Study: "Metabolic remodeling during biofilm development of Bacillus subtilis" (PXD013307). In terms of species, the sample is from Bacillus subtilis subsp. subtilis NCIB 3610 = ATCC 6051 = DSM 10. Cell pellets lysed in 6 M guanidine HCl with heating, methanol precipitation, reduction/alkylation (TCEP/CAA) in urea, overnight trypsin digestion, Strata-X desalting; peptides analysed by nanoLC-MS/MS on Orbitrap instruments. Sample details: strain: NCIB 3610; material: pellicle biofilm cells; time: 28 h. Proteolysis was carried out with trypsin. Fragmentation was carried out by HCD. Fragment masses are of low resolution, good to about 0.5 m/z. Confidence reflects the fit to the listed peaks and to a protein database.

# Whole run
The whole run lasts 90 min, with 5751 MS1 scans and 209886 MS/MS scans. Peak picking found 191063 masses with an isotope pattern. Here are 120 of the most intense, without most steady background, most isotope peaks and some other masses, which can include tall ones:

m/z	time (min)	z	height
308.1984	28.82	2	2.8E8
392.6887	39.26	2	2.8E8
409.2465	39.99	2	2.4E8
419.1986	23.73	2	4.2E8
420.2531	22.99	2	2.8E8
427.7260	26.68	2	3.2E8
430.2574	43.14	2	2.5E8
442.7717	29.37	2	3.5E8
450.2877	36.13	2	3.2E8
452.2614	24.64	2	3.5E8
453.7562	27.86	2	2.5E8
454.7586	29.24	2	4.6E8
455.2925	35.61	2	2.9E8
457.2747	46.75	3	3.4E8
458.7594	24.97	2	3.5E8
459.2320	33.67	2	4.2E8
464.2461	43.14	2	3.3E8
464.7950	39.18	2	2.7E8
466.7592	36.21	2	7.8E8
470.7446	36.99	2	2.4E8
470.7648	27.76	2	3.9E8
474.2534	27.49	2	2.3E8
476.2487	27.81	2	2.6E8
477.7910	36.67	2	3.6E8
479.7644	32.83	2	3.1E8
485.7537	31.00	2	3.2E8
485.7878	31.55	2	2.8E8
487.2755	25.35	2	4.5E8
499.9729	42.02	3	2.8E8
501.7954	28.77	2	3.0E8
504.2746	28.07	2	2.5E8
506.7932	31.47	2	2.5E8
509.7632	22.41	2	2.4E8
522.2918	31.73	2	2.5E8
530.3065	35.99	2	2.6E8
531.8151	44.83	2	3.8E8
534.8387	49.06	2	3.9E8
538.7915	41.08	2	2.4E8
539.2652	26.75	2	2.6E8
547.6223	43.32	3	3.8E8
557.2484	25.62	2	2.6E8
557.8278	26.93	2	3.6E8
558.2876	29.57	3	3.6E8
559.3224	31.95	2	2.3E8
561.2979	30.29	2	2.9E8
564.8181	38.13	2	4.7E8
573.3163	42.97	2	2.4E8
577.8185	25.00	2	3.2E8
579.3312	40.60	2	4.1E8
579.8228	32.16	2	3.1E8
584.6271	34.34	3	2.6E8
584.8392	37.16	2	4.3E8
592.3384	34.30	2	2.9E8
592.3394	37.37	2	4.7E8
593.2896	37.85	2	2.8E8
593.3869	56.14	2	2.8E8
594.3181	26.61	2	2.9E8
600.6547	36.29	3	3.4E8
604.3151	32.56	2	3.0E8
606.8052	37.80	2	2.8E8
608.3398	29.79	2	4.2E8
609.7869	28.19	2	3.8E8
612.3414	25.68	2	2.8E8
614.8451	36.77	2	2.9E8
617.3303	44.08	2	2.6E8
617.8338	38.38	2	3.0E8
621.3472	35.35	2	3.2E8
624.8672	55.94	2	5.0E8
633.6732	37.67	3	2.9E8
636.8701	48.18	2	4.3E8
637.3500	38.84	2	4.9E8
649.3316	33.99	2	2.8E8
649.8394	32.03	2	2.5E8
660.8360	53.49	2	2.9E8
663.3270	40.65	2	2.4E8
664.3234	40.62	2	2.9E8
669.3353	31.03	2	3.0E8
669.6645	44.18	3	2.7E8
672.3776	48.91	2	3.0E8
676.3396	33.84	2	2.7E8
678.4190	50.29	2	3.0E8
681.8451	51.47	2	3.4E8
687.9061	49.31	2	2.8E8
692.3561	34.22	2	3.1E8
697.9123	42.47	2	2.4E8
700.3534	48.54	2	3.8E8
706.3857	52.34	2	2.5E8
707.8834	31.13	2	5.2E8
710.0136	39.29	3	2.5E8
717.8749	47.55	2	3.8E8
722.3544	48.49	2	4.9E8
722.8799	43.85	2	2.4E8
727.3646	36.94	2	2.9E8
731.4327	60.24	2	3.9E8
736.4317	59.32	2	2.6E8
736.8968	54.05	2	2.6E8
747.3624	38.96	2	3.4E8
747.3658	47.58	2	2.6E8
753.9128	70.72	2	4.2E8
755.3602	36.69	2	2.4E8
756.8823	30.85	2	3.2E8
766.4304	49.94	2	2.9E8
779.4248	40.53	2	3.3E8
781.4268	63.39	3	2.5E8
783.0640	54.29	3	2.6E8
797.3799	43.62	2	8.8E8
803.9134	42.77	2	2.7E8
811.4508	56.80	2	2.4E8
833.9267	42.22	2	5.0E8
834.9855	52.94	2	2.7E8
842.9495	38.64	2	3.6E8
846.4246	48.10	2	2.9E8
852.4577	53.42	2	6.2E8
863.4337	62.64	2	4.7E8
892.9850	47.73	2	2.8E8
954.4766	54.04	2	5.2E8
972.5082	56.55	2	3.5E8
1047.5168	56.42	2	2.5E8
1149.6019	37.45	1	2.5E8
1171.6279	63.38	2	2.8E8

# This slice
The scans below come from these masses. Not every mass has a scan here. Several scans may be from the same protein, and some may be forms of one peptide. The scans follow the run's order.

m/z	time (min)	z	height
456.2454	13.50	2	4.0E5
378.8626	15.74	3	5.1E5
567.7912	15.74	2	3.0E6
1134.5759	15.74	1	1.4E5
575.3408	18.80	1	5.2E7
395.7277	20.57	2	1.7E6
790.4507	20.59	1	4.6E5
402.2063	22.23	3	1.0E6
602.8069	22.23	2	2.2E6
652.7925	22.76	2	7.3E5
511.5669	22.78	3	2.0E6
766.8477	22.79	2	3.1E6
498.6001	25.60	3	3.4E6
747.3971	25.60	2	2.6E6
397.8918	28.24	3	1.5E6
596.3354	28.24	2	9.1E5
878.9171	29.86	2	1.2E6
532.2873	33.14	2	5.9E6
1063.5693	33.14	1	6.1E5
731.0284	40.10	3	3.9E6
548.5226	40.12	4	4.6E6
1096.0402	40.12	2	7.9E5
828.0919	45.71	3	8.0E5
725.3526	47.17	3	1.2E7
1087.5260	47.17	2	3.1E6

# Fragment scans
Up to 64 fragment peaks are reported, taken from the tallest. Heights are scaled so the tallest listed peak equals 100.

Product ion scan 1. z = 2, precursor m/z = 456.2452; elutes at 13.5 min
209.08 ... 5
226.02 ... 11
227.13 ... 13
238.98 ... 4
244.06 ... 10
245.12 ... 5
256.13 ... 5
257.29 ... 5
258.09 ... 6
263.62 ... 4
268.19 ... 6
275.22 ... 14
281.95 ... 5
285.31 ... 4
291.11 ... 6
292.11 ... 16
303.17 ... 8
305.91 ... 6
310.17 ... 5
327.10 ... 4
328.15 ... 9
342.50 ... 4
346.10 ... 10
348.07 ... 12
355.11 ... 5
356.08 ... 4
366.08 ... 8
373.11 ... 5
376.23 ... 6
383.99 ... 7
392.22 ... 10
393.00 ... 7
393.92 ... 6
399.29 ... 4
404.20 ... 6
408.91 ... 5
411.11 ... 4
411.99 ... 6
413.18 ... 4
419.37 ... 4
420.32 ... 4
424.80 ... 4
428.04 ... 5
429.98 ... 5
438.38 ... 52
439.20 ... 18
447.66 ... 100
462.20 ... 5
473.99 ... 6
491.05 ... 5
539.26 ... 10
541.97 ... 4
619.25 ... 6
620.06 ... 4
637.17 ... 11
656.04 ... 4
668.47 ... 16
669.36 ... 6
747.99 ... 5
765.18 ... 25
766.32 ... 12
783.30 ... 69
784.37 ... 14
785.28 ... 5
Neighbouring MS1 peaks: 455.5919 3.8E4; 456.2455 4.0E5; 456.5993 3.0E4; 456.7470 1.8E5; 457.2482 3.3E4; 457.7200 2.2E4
Fragment assignments:
ion	m/z
y2	275.22
y3	438.38
y4	539.26
y5	668.47
y6	783.30
y6++	392.22
b2	244.06
b3	373.11
b5	637.17
b6	765.18
y2-NH3	258.09
b2-H2O	226.02
b2-NH3	227.13
b3-H2O	355.11
b5-H2O	619.25
prec-H2O++	447.66
y3 isotope	439.20
y5 isotope	669.36
b6 isotope	766.32
y6 isotope	784.37
Call: KDETYKK
Probability: 0.99

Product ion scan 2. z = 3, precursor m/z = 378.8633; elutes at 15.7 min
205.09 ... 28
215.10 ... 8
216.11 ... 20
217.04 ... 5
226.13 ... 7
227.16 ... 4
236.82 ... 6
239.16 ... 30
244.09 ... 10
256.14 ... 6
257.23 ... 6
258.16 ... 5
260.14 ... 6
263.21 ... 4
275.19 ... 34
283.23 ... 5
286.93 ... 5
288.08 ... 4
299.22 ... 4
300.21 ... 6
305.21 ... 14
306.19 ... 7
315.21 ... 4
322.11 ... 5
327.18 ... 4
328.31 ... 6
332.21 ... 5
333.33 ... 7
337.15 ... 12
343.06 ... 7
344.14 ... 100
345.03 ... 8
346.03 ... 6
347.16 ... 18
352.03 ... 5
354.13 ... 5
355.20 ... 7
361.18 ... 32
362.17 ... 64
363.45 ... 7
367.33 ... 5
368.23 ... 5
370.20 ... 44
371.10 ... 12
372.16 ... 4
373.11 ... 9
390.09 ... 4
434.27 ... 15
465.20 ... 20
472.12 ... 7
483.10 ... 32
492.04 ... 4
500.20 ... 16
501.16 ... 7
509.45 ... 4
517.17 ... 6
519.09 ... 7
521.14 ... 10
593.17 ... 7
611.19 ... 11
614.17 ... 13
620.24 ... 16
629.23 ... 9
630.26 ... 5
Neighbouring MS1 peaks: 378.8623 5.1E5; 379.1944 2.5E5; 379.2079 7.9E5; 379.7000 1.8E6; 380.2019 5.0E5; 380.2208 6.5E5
Fragment assignments:
ion	m/z
y2	260.14
y3	347.16
y4	434.27
y5	521.14
b2	256.14
b4	500.20
b5	614.17
b2-NH3	239.16
b3-NH3	354.13
b4-NH3	483.10
prec-H2O+++	373.11
Call: VRDENSSSLK
Probability: 0.99

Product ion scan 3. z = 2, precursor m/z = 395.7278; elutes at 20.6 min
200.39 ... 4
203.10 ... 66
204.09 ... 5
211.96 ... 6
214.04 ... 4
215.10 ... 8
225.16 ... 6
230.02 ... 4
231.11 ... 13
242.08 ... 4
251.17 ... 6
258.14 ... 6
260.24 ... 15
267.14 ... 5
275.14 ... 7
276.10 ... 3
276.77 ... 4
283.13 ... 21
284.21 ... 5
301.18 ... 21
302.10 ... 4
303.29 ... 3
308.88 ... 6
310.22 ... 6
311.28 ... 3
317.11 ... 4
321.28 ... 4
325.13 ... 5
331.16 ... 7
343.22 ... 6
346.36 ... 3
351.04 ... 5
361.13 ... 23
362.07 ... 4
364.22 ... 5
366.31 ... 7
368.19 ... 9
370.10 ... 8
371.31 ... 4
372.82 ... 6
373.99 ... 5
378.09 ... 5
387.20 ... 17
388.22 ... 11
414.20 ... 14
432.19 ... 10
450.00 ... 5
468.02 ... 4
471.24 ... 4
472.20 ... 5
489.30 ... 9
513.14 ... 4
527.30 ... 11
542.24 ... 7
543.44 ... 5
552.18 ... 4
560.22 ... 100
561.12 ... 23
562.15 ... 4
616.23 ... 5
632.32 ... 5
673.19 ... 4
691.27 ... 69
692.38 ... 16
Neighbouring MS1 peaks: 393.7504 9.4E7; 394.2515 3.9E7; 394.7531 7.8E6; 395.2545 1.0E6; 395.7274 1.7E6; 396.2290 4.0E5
Fragment assignments:
ion	m/z
y2	260.24
y3	361.13
y4	489.30
y5	560.22
y6	691.27
b2	231.11
y3-H2O	343.22
y4-H2O	471.24
y5-H2O	542.24
b5-H2O	513.14
a2	203.10
y3 isotope	362.07
y5 isotope	561.12
y6 isotope	692.38
Call: VMAQTIK
Probability: 0.99

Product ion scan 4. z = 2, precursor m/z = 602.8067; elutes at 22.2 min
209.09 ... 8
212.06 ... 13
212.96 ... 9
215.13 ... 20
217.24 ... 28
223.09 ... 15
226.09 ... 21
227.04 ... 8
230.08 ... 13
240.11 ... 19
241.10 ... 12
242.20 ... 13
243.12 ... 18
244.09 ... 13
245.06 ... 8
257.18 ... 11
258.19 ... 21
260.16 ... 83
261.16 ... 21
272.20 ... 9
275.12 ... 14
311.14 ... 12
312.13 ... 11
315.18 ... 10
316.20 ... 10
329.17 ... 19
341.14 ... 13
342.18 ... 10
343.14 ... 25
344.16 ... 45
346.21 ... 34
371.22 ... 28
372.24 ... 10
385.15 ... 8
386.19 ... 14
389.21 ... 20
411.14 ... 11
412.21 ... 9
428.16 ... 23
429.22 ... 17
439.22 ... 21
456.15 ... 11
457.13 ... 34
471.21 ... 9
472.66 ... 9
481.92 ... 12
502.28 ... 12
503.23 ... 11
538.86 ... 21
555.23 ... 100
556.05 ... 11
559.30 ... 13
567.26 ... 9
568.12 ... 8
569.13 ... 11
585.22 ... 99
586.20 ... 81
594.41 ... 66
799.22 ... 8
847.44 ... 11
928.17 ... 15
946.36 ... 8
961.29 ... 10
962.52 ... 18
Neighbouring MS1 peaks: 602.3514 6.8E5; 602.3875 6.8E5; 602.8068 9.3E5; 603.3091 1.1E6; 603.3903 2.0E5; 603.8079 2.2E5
Fragment assignments:
ion	m/z
y2	260.16
y3	389.21
y4	502.28
y2-H2O	242.20
b2-H2O	226.09
b3-H2O	341.14
b4-H2O	428.16
y3-H2O or y6-H2O++	371.22
Call: ENDSEKLEIK
Probability: 0.99

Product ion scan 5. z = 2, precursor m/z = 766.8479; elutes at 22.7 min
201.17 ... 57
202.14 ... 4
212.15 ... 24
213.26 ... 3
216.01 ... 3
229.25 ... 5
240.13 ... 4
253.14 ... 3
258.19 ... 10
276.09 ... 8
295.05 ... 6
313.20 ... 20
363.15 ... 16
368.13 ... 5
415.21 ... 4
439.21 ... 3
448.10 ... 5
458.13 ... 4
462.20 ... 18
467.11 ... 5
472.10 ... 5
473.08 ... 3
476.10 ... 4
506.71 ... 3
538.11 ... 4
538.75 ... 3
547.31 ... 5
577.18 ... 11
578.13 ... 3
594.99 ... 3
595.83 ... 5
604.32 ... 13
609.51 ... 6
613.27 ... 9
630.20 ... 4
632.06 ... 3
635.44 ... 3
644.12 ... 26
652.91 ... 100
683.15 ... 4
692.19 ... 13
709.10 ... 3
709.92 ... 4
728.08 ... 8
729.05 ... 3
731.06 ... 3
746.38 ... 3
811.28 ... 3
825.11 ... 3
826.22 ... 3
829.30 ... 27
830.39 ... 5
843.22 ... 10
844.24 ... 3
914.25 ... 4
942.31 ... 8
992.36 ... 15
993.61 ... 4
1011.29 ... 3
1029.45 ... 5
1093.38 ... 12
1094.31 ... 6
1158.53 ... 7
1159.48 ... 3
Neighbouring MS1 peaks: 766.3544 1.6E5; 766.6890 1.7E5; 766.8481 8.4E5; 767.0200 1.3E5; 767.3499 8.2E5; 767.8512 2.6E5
Fragment assignments:
ion	m/z
y2	276.09
y3	363.15
y4	462.20
y5	577.18
y6	692.19
y7	829.30
y7++	415.21
y8	992.36
y9	1093.38
y9++	547.31
y10++	604.32
y11++	652.91
y7-H2O	811.28
a2	201.17
y5 isotope	578.13
y7 isotope	830.39
y9 isotope	1094.31
Call: DIPNTYHDDVSEK
Probability: 0.99

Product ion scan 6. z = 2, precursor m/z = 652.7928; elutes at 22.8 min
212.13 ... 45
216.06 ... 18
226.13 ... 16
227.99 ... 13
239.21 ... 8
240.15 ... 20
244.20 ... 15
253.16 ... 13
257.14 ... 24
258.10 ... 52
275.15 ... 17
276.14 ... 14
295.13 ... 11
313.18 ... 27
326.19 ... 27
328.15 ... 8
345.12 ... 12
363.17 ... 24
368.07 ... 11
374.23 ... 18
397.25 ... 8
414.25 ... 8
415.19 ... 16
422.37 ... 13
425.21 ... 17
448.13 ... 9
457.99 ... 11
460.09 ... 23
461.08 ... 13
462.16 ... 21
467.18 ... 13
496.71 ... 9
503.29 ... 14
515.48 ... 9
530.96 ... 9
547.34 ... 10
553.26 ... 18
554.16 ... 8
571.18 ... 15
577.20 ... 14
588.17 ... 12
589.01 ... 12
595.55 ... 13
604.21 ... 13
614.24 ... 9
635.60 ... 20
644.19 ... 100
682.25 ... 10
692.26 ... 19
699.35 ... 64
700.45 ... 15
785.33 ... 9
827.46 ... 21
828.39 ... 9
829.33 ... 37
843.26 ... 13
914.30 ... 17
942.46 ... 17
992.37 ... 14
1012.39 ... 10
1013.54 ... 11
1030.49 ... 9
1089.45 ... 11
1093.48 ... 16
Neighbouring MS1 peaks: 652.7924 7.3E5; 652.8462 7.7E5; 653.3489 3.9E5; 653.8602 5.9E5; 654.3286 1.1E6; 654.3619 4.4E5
Relative to scan 5, the neutral mass is about 228.11 Da lighter. The two peak together, so the shorter may have broken off the longer in the ion source. Recurring here: scan 5's y5, y6, y7, y7++, y8, y9, y9++ and y10++.
Fragment assignments:
ion	m/z
y2	276.14
y3	363.17
y4	462.16
y5	577.20
y6	692.26
y7	829.33
y7++	415.19
y8	992.37
y8++	496.71
y9	1093.48
y9++	547.34
y10++	604.21
b2	212.13
b3	313.18
b7	843.26
b8	942.46
y2-H2O	258.10
y3-H2O	345.12
b3-H2O	295.13
b9-NH3	1012.39
a4	448.13
prec-H2O++	644.19
Call: PNTYHDDVSEK
Probability: 0.99

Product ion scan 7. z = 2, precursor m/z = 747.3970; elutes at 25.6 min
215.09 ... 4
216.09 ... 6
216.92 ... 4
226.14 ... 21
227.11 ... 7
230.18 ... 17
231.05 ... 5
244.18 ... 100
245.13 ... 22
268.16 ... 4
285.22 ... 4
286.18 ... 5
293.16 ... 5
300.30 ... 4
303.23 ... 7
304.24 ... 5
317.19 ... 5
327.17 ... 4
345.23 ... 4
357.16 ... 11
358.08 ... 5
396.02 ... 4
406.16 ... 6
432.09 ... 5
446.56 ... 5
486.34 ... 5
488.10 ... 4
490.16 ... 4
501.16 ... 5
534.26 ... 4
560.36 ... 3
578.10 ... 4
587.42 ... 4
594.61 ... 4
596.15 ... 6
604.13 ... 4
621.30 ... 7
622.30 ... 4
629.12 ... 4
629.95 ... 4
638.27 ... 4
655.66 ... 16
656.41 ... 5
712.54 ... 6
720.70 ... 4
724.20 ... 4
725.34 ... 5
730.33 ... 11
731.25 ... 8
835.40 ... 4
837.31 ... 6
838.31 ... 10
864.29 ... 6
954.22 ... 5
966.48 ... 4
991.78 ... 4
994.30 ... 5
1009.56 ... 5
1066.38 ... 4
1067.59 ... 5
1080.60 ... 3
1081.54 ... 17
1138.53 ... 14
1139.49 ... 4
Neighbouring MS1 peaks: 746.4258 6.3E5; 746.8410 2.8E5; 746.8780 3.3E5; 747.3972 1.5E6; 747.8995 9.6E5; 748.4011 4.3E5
Fragment assignments:
ion	m/z
y2	244.18
y3	357.16
y4	486.34
y9	1080.60
y11++	655.66
b3	286.18
b5	501.16
y2-H2O	226.14
b3-H2O	268.16
Call: AITQSESKYEIPK
Probability: 0.99

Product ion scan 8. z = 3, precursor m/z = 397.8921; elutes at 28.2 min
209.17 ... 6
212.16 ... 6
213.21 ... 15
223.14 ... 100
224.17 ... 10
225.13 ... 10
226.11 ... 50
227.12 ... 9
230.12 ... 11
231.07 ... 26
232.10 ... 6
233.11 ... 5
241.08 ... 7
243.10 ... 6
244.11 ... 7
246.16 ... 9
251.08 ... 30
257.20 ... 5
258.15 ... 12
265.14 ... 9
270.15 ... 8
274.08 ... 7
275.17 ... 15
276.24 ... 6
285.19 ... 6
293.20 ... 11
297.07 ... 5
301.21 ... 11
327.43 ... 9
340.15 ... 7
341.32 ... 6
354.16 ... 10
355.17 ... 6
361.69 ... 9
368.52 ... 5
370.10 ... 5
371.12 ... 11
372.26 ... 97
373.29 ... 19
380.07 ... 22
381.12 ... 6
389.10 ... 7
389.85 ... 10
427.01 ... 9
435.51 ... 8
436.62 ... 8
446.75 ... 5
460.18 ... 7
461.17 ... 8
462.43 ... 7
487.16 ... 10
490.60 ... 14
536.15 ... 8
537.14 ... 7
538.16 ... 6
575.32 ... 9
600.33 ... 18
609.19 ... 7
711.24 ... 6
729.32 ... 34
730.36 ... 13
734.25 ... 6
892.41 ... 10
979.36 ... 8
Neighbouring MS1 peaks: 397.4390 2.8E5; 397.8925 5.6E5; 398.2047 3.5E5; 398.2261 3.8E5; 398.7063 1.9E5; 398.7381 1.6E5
Fragment assignments:
ion	m/z
y2	275.17
y3	372.26
y4	487.16
y5	600.33
y6	729.32
y7	892.41
y7++	446.75
y8++	490.60
y8+++	327.43
b2	213.21
y2-H2O	257.20
y2-NH3	258.15
y3-H2O	354.16
y3 isotope	373.29
y6 isotope	730.36
Call: VLSYELDPKK
Probability: 0.99

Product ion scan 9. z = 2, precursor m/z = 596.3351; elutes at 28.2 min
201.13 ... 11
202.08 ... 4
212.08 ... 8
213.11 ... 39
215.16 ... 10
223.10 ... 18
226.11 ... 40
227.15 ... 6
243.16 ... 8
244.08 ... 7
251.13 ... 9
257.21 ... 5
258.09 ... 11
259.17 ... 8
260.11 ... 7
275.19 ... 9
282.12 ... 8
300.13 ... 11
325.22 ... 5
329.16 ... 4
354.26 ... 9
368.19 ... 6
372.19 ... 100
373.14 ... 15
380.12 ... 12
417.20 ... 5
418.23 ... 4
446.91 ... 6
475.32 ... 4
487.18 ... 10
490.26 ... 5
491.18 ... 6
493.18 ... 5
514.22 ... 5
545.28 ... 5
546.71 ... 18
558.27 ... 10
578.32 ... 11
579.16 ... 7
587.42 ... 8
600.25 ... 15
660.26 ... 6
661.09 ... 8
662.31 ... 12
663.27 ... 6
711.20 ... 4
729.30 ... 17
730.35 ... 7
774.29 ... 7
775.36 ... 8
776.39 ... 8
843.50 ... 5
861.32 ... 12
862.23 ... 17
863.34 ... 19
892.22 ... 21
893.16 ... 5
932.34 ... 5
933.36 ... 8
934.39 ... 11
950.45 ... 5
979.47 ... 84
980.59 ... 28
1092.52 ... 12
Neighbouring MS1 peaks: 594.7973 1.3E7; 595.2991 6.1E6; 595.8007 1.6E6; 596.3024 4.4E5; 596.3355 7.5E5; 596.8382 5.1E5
Same neutral mass as scan 8, in a different charge state and at about the same time. Recurring here: that scan's b2, y2, y3, y4, y5, y6, y7++ and y8++.
Fragment assignments:
ion	m/z
y2	275.19
y3	372.19
y4	487.18
y5	600.25
y6	729.30
y7++	446.91
y8	979.47
y8++	490.26
y9	1092.52
y9++	546.71
b2	213.11
b3	300.13
y2-H2O	257.21
y2-NH3	258.09
y3-H2O	354.26
b3-H2O	282.12
prec-H2O++	587.42
y3 isotope	373.14
y6 isotope	730.35
y8 isotope	980.59
Call: VLSYELDPKK
Probability: 0.99

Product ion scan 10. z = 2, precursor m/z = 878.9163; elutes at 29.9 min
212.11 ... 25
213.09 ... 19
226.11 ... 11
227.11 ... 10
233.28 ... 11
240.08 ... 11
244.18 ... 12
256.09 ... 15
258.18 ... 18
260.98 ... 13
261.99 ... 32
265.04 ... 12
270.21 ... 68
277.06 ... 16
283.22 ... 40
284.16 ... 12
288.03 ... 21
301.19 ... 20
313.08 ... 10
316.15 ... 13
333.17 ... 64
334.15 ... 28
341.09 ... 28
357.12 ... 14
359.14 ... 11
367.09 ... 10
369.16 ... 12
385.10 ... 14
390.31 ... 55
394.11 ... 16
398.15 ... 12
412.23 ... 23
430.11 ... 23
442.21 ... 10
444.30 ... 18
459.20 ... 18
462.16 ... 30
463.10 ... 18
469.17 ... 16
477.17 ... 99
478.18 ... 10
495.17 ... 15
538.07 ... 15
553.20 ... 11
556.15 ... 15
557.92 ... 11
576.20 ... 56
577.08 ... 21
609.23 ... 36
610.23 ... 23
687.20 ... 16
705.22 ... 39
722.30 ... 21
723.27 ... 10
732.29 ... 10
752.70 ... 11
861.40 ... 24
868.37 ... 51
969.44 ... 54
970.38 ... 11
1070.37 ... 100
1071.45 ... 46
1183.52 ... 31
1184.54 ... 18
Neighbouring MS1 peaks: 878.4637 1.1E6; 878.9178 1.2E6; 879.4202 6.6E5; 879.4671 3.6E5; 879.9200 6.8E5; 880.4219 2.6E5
Fragment assignments:
ion	m/z
y2	261.99
y3	333.17
y4	390.31
y5	477.17
y6	576.20
y7	705.22
y8	868.37
y9	969.44
y10	1070.37
y11	1183.52
b4	301.19
b5	430.11
b8	687.20
b6-H2O	469.17
b7-H2O	556.15
a10	861.40
a6 or y5-H2O	459.20
y5 isotope	478.18
y6 isotope	577.08
y9 isotope	970.38
y10 isotope	1071.45
y11 isotope	1184.54
Call: AAGTEGSLTTYEVSGADK
Probability: 0.98

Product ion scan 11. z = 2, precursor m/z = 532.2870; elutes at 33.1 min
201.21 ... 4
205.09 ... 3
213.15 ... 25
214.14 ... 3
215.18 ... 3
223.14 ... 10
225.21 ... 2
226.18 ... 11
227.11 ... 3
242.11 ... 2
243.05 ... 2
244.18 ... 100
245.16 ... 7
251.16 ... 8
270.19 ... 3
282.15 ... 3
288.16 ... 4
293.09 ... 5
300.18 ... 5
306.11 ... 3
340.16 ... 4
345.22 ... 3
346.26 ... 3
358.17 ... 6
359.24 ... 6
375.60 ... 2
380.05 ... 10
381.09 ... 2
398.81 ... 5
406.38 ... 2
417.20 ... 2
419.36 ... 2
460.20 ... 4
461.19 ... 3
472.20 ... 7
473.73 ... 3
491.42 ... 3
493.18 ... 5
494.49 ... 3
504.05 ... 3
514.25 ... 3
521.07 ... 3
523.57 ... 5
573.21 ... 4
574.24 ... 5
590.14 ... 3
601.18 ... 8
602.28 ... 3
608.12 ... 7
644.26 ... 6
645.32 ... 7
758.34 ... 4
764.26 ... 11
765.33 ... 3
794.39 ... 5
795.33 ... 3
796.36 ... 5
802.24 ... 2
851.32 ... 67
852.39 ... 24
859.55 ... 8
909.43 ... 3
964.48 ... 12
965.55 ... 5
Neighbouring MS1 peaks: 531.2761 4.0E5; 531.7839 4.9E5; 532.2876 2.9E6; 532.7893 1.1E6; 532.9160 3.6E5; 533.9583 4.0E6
Relative to scan 8, this peptide measures about 128.10 Da lighter. Shared peaks include scan 8's b2. Moved by the same mass: scan 8's y3 to 244.18 (y2 here), y4 to 359.24 (y3 here), y5 to 472.20 (y4 here), y7 to 764.26 (y6 here).
Fragment assignments:
ion	m/z
y2	244.18
y3	359.24
y4	472.20
y6	764.26
y7	851.32
y8	964.48
b2	213.15
b3	300.18
y2-H2O	226.18
b3-H2O	282.15
b5-H2O	574.24
y6 isotope	765.33
y7 isotope	852.39
y8 isotope	965.55
Call: VLSYELDPK
Probability: 0.99

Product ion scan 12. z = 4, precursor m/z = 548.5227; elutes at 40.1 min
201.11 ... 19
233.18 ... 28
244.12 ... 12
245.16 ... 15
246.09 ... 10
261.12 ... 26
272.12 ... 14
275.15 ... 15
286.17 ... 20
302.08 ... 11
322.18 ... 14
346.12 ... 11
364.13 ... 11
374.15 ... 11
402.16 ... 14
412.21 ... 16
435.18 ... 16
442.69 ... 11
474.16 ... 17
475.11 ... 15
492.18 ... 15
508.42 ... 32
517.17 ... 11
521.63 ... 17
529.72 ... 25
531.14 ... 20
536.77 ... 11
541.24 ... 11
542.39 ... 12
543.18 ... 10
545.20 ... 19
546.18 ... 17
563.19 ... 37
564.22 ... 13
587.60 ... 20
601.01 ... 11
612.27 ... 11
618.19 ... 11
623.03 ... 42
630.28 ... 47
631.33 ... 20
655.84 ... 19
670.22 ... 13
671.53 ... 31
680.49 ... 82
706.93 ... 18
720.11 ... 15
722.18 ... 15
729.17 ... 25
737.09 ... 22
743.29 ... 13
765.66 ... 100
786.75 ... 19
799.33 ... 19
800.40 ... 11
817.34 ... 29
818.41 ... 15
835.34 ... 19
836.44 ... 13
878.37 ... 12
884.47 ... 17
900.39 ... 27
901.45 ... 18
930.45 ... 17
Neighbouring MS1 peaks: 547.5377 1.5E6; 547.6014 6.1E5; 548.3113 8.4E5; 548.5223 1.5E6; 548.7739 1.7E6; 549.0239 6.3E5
Fragment assignments:
ion	m/z
y2	275.15
y3	412.21
y4	541.24
y5	670.22
y6	817.34
y7	930.45
y9++	587.60
y10++	623.03
y11++	680.49
y12++	737.09
y13++	765.66
b4	492.18
b5	563.19
y11-H2O++	671.53
b3-NH3	346.12
b5-H2O	545.20
b4-H2O or b9++	474.16
b5 isotope	564.22
y6 isotope	818.41
Call: QYAEAVGLDADQLFEEHKK
Probability: 0.99

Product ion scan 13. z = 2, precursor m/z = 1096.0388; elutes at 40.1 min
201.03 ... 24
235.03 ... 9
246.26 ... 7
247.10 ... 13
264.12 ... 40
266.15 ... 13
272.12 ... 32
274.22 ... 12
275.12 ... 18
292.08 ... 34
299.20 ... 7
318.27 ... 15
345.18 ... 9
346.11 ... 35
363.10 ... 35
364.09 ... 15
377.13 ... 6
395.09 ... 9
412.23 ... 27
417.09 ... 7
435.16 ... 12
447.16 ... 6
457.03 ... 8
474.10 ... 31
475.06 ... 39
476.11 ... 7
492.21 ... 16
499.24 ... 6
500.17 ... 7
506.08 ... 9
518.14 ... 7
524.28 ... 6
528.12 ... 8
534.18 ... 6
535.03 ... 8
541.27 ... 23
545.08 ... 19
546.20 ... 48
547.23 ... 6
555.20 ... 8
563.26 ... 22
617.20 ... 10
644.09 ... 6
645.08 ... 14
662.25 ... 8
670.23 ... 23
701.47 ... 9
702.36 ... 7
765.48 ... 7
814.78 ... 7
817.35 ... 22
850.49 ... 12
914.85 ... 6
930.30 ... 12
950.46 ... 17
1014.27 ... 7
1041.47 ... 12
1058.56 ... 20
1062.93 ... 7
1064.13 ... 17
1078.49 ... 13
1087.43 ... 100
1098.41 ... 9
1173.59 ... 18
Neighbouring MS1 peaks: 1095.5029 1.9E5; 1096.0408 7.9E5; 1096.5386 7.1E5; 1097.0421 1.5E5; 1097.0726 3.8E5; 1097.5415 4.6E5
The same neutral mass as scan 12, at another charge and at about the same time. Shared peaks include scan 12's b4, b5, y3, y4, y5, y6 and y13++.
Fragment assignments:
ion	m/z
y3	412.23
y4	541.27
y5	670.23
y6	817.35
y8	1058.56
y9	1173.59
y13++	765.48
y14++	814.78
y15++	850.49
y16++	914.85
y17++	950.46
b2	292.08
b3	363.10
b4	492.21
b5	563.26
b6	662.25
y4-NH3	524.28
y8-NH3	1041.47
b2-H2O	274.22
b3-H2O	345.18
b3-NH3	346.11
b4-H2O	474.10
b4-NH3	475.06
b5-NH3	546.20
a2	264.12
y2 or b2-NH3	275.12
b9-NH3 or y7	930.30
prec-H2O++	1087.43
b4-NH3 isotope	476.11
b5-NH3 isotope	547.23
Call: QYAEAVGLDADQLFEEHKK
Probability: 0.99

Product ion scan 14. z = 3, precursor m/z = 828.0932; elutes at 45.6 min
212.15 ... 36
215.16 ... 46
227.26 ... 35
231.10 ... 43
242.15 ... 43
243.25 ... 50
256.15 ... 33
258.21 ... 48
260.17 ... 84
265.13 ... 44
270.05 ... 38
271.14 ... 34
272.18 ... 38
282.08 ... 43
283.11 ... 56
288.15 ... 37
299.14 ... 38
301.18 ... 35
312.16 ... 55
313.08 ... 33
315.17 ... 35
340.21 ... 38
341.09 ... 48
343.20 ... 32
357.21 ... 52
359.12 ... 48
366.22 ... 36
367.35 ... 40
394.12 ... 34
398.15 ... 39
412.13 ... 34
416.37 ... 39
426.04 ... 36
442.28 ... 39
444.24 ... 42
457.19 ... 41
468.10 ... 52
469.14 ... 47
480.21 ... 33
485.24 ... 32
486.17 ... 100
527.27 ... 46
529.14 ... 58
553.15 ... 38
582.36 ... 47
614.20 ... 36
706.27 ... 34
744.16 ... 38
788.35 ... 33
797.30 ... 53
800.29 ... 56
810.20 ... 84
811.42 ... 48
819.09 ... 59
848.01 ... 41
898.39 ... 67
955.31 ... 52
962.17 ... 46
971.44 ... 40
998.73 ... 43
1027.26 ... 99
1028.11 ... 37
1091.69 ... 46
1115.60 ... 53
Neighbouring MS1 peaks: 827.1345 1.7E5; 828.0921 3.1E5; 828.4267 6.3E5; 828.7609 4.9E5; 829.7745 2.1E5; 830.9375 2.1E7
Fragment assignments:
ion	m/z
y2	260.17
y10	1115.60
y15++	848.01
y16++	898.39
y17++	955.31
y18++	998.73
y19++	1027.26
y20++	1091.69
b4	301.18
b9	788.35
Call: AAGTEGSLTTYEVSGADKIELELK
Probability: 0.90

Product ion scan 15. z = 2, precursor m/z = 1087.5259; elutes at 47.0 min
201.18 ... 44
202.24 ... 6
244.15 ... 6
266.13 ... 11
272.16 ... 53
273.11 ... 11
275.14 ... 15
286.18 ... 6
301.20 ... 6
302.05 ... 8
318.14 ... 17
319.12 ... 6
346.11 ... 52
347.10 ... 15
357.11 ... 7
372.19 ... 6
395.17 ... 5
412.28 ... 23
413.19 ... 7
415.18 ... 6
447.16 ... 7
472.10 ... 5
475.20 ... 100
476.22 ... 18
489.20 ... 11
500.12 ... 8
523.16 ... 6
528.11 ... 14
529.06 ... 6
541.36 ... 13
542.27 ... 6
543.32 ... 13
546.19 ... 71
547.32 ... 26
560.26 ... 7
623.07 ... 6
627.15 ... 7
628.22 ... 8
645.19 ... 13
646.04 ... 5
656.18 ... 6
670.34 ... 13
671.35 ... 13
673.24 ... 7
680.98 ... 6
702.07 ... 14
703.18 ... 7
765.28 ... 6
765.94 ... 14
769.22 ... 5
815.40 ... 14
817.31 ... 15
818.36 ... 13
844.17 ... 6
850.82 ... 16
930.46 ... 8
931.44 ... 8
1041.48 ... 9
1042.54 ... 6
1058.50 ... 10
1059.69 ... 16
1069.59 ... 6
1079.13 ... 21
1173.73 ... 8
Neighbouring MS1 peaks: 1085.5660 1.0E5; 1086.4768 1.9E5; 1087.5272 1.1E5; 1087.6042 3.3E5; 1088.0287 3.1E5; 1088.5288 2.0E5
Against scan 12, this peptide measures about 17.02 Da lighter. Shared peaks include that scan's y3, y4, y5, y6 and y13++. Shifted by that mass: scan 12's b4 to 475.20, b5 to 546.19.
Fragment assignments:
ion	m/z
y3	412.28
y4	541.36
y5	670.34
y6	817.31
y8	1058.50
y13++	765.28
b3	346.11
b4	475.20
b5	546.19
b6	645.19
b8	815.40
y3-NH3	395.17
y8-NH3	1041.48
y11-H2O++	671.35
b5-H2O	528.11
b6-H2O	627.15
b6-NH3	628.22
a3	318.14
a4	447.16
y2 or b2	275.14
y3 isotope	413.19
b4 isotope	476.22
b5-H2O isotope	529.06
y4 isotope	542.27
b5 isotope	547.32
b6 isotope	646.04
y8-NH3 isotope	1042.54
Call: [Gln->pyro-Glu]-QYAEAVGLDADQLFEEHKK
Probability: 0.99

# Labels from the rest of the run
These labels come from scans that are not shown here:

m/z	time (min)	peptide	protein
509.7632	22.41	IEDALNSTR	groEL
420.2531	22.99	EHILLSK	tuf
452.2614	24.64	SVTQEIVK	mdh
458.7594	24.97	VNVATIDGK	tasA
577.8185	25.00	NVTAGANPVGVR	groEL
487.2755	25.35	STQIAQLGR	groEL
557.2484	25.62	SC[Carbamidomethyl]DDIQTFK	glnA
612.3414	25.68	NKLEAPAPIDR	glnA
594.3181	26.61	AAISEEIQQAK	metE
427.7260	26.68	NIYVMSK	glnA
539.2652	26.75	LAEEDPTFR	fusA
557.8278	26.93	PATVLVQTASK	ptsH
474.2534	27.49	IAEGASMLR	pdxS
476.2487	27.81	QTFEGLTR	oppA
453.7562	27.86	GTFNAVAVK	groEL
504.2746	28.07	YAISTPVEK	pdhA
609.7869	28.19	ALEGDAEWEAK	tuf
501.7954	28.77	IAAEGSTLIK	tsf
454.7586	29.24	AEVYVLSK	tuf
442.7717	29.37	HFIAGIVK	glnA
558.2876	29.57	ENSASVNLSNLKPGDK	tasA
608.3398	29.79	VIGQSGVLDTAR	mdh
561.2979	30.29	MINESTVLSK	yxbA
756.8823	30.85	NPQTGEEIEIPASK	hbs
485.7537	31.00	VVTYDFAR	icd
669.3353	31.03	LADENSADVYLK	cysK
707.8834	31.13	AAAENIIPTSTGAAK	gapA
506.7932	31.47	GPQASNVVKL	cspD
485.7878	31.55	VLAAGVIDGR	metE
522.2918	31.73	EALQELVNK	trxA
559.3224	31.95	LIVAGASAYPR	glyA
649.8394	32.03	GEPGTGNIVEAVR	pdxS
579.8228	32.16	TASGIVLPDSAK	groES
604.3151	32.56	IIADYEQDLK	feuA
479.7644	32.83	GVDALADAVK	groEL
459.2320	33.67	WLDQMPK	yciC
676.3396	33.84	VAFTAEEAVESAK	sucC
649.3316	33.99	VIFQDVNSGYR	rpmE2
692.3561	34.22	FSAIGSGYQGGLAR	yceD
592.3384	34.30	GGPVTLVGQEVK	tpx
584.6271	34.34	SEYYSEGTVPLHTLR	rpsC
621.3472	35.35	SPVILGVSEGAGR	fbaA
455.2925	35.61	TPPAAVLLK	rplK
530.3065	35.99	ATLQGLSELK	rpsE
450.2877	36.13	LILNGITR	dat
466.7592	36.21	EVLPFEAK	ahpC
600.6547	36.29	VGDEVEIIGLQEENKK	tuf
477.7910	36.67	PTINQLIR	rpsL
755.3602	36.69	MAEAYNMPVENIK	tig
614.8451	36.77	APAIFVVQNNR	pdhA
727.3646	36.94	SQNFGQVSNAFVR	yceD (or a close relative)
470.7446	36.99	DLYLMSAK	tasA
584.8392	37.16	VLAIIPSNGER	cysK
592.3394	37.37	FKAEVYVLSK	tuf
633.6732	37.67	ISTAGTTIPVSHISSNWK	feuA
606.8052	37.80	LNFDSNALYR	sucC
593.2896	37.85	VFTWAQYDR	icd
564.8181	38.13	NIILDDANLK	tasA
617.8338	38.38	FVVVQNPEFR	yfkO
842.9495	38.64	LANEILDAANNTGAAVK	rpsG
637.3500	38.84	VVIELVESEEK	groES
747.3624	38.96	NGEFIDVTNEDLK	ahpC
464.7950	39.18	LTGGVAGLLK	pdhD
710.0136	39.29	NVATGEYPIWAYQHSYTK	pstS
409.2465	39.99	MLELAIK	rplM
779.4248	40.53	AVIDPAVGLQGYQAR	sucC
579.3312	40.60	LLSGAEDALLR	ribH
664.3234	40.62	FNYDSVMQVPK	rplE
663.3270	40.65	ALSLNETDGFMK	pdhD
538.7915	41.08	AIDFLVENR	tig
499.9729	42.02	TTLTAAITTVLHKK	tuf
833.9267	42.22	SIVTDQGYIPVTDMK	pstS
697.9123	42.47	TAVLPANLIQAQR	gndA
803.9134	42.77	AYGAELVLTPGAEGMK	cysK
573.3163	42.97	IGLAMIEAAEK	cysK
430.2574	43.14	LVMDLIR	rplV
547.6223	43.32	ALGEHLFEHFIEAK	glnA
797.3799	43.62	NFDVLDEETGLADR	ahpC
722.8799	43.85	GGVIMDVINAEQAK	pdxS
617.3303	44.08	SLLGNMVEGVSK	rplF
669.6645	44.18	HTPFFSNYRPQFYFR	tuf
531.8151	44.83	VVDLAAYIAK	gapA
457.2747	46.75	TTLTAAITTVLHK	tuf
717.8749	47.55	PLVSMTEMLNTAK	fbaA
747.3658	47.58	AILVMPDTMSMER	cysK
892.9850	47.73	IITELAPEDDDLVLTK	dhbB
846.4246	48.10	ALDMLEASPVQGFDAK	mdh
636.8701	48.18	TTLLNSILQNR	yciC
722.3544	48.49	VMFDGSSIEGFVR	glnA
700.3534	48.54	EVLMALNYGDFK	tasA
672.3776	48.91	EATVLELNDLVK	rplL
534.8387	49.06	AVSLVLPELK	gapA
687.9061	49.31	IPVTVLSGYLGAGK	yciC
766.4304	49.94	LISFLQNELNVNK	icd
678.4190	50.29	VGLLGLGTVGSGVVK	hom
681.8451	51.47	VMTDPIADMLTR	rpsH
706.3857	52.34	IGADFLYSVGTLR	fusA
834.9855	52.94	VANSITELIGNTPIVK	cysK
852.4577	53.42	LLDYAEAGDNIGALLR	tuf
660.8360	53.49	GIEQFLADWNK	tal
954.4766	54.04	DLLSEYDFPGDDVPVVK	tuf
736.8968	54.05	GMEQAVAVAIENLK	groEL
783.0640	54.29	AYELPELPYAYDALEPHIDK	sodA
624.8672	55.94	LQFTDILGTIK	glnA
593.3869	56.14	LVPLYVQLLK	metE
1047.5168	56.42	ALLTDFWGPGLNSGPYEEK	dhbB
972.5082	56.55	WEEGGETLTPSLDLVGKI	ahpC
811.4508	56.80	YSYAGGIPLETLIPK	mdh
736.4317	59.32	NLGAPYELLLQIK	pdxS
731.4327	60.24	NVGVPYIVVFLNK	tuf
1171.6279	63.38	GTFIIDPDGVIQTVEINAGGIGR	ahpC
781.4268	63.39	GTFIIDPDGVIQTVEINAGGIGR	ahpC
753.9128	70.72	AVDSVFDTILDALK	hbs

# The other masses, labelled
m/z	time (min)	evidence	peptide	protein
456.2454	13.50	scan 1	KDETYKK	ymfM
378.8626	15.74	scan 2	VRDENSSSLK	ymfM
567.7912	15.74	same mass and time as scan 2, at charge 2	VRDENSSSLK	ymfM
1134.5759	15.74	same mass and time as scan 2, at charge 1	VRDENSSSLK	ymfM
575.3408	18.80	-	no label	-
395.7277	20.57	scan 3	VMAQTIK	ymfM
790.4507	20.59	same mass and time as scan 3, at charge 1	VMAQTIK	ymfM
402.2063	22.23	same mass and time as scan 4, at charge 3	ENDSEKLEIK	ymfM
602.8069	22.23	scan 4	ENDSEKLEIK	ymfM
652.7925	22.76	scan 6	PNTYHDDVSEK	ymfM
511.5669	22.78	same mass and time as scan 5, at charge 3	DIPNTYHDDVSEK	ymfM
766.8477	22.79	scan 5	DIPNTYHDDVSEK	ymfM
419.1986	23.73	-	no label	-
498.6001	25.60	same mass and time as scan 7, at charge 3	AITQSESKYEIPK	ymfM
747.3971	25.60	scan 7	AITQSESKYEIPK	ymfM
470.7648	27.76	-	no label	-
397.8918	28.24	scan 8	VLSYELDPKK	ymfM
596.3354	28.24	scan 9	VLSYELDPKK	ymfM
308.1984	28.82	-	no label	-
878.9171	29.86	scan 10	AAGTEGSLTTYEVSGADK	ymfM
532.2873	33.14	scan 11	VLSYELDPK	ymfM
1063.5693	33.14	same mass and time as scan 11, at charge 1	VLSYELDPK	ymfM
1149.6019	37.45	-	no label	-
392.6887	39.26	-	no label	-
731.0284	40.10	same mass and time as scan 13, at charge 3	QYAEAVGLDADQLFEEHKK	ymfM
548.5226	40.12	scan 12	QYAEAVGLDADQLFEEHKK	ymfM
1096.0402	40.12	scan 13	QYAEAVGLDADQLFEEHKK	ymfM
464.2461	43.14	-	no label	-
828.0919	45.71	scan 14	AAGTEGSLTTYEVSGADKIELELK	ymfM
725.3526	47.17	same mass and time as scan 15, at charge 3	[Gln->pyro-Glu]-QYAEAVGLDADQLFEEHKK	ymfM
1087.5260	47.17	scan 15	[Gln->pyro-Glu]-QYAEAVGLDADQLFEEHKK	ymfM
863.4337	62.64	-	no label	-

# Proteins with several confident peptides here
- Scans 1, 2, 3, 4, 5, 6, 7, 8, 9, 10, 11, 12, 13, 14 and 15: 12 peptides of Uncharacterized membrane protein YmfM (ymfM, O31771). These scans cover residues 40-71, 130-142, 173-206, 215-224, 230-236 and 262-278 of its 288 residues.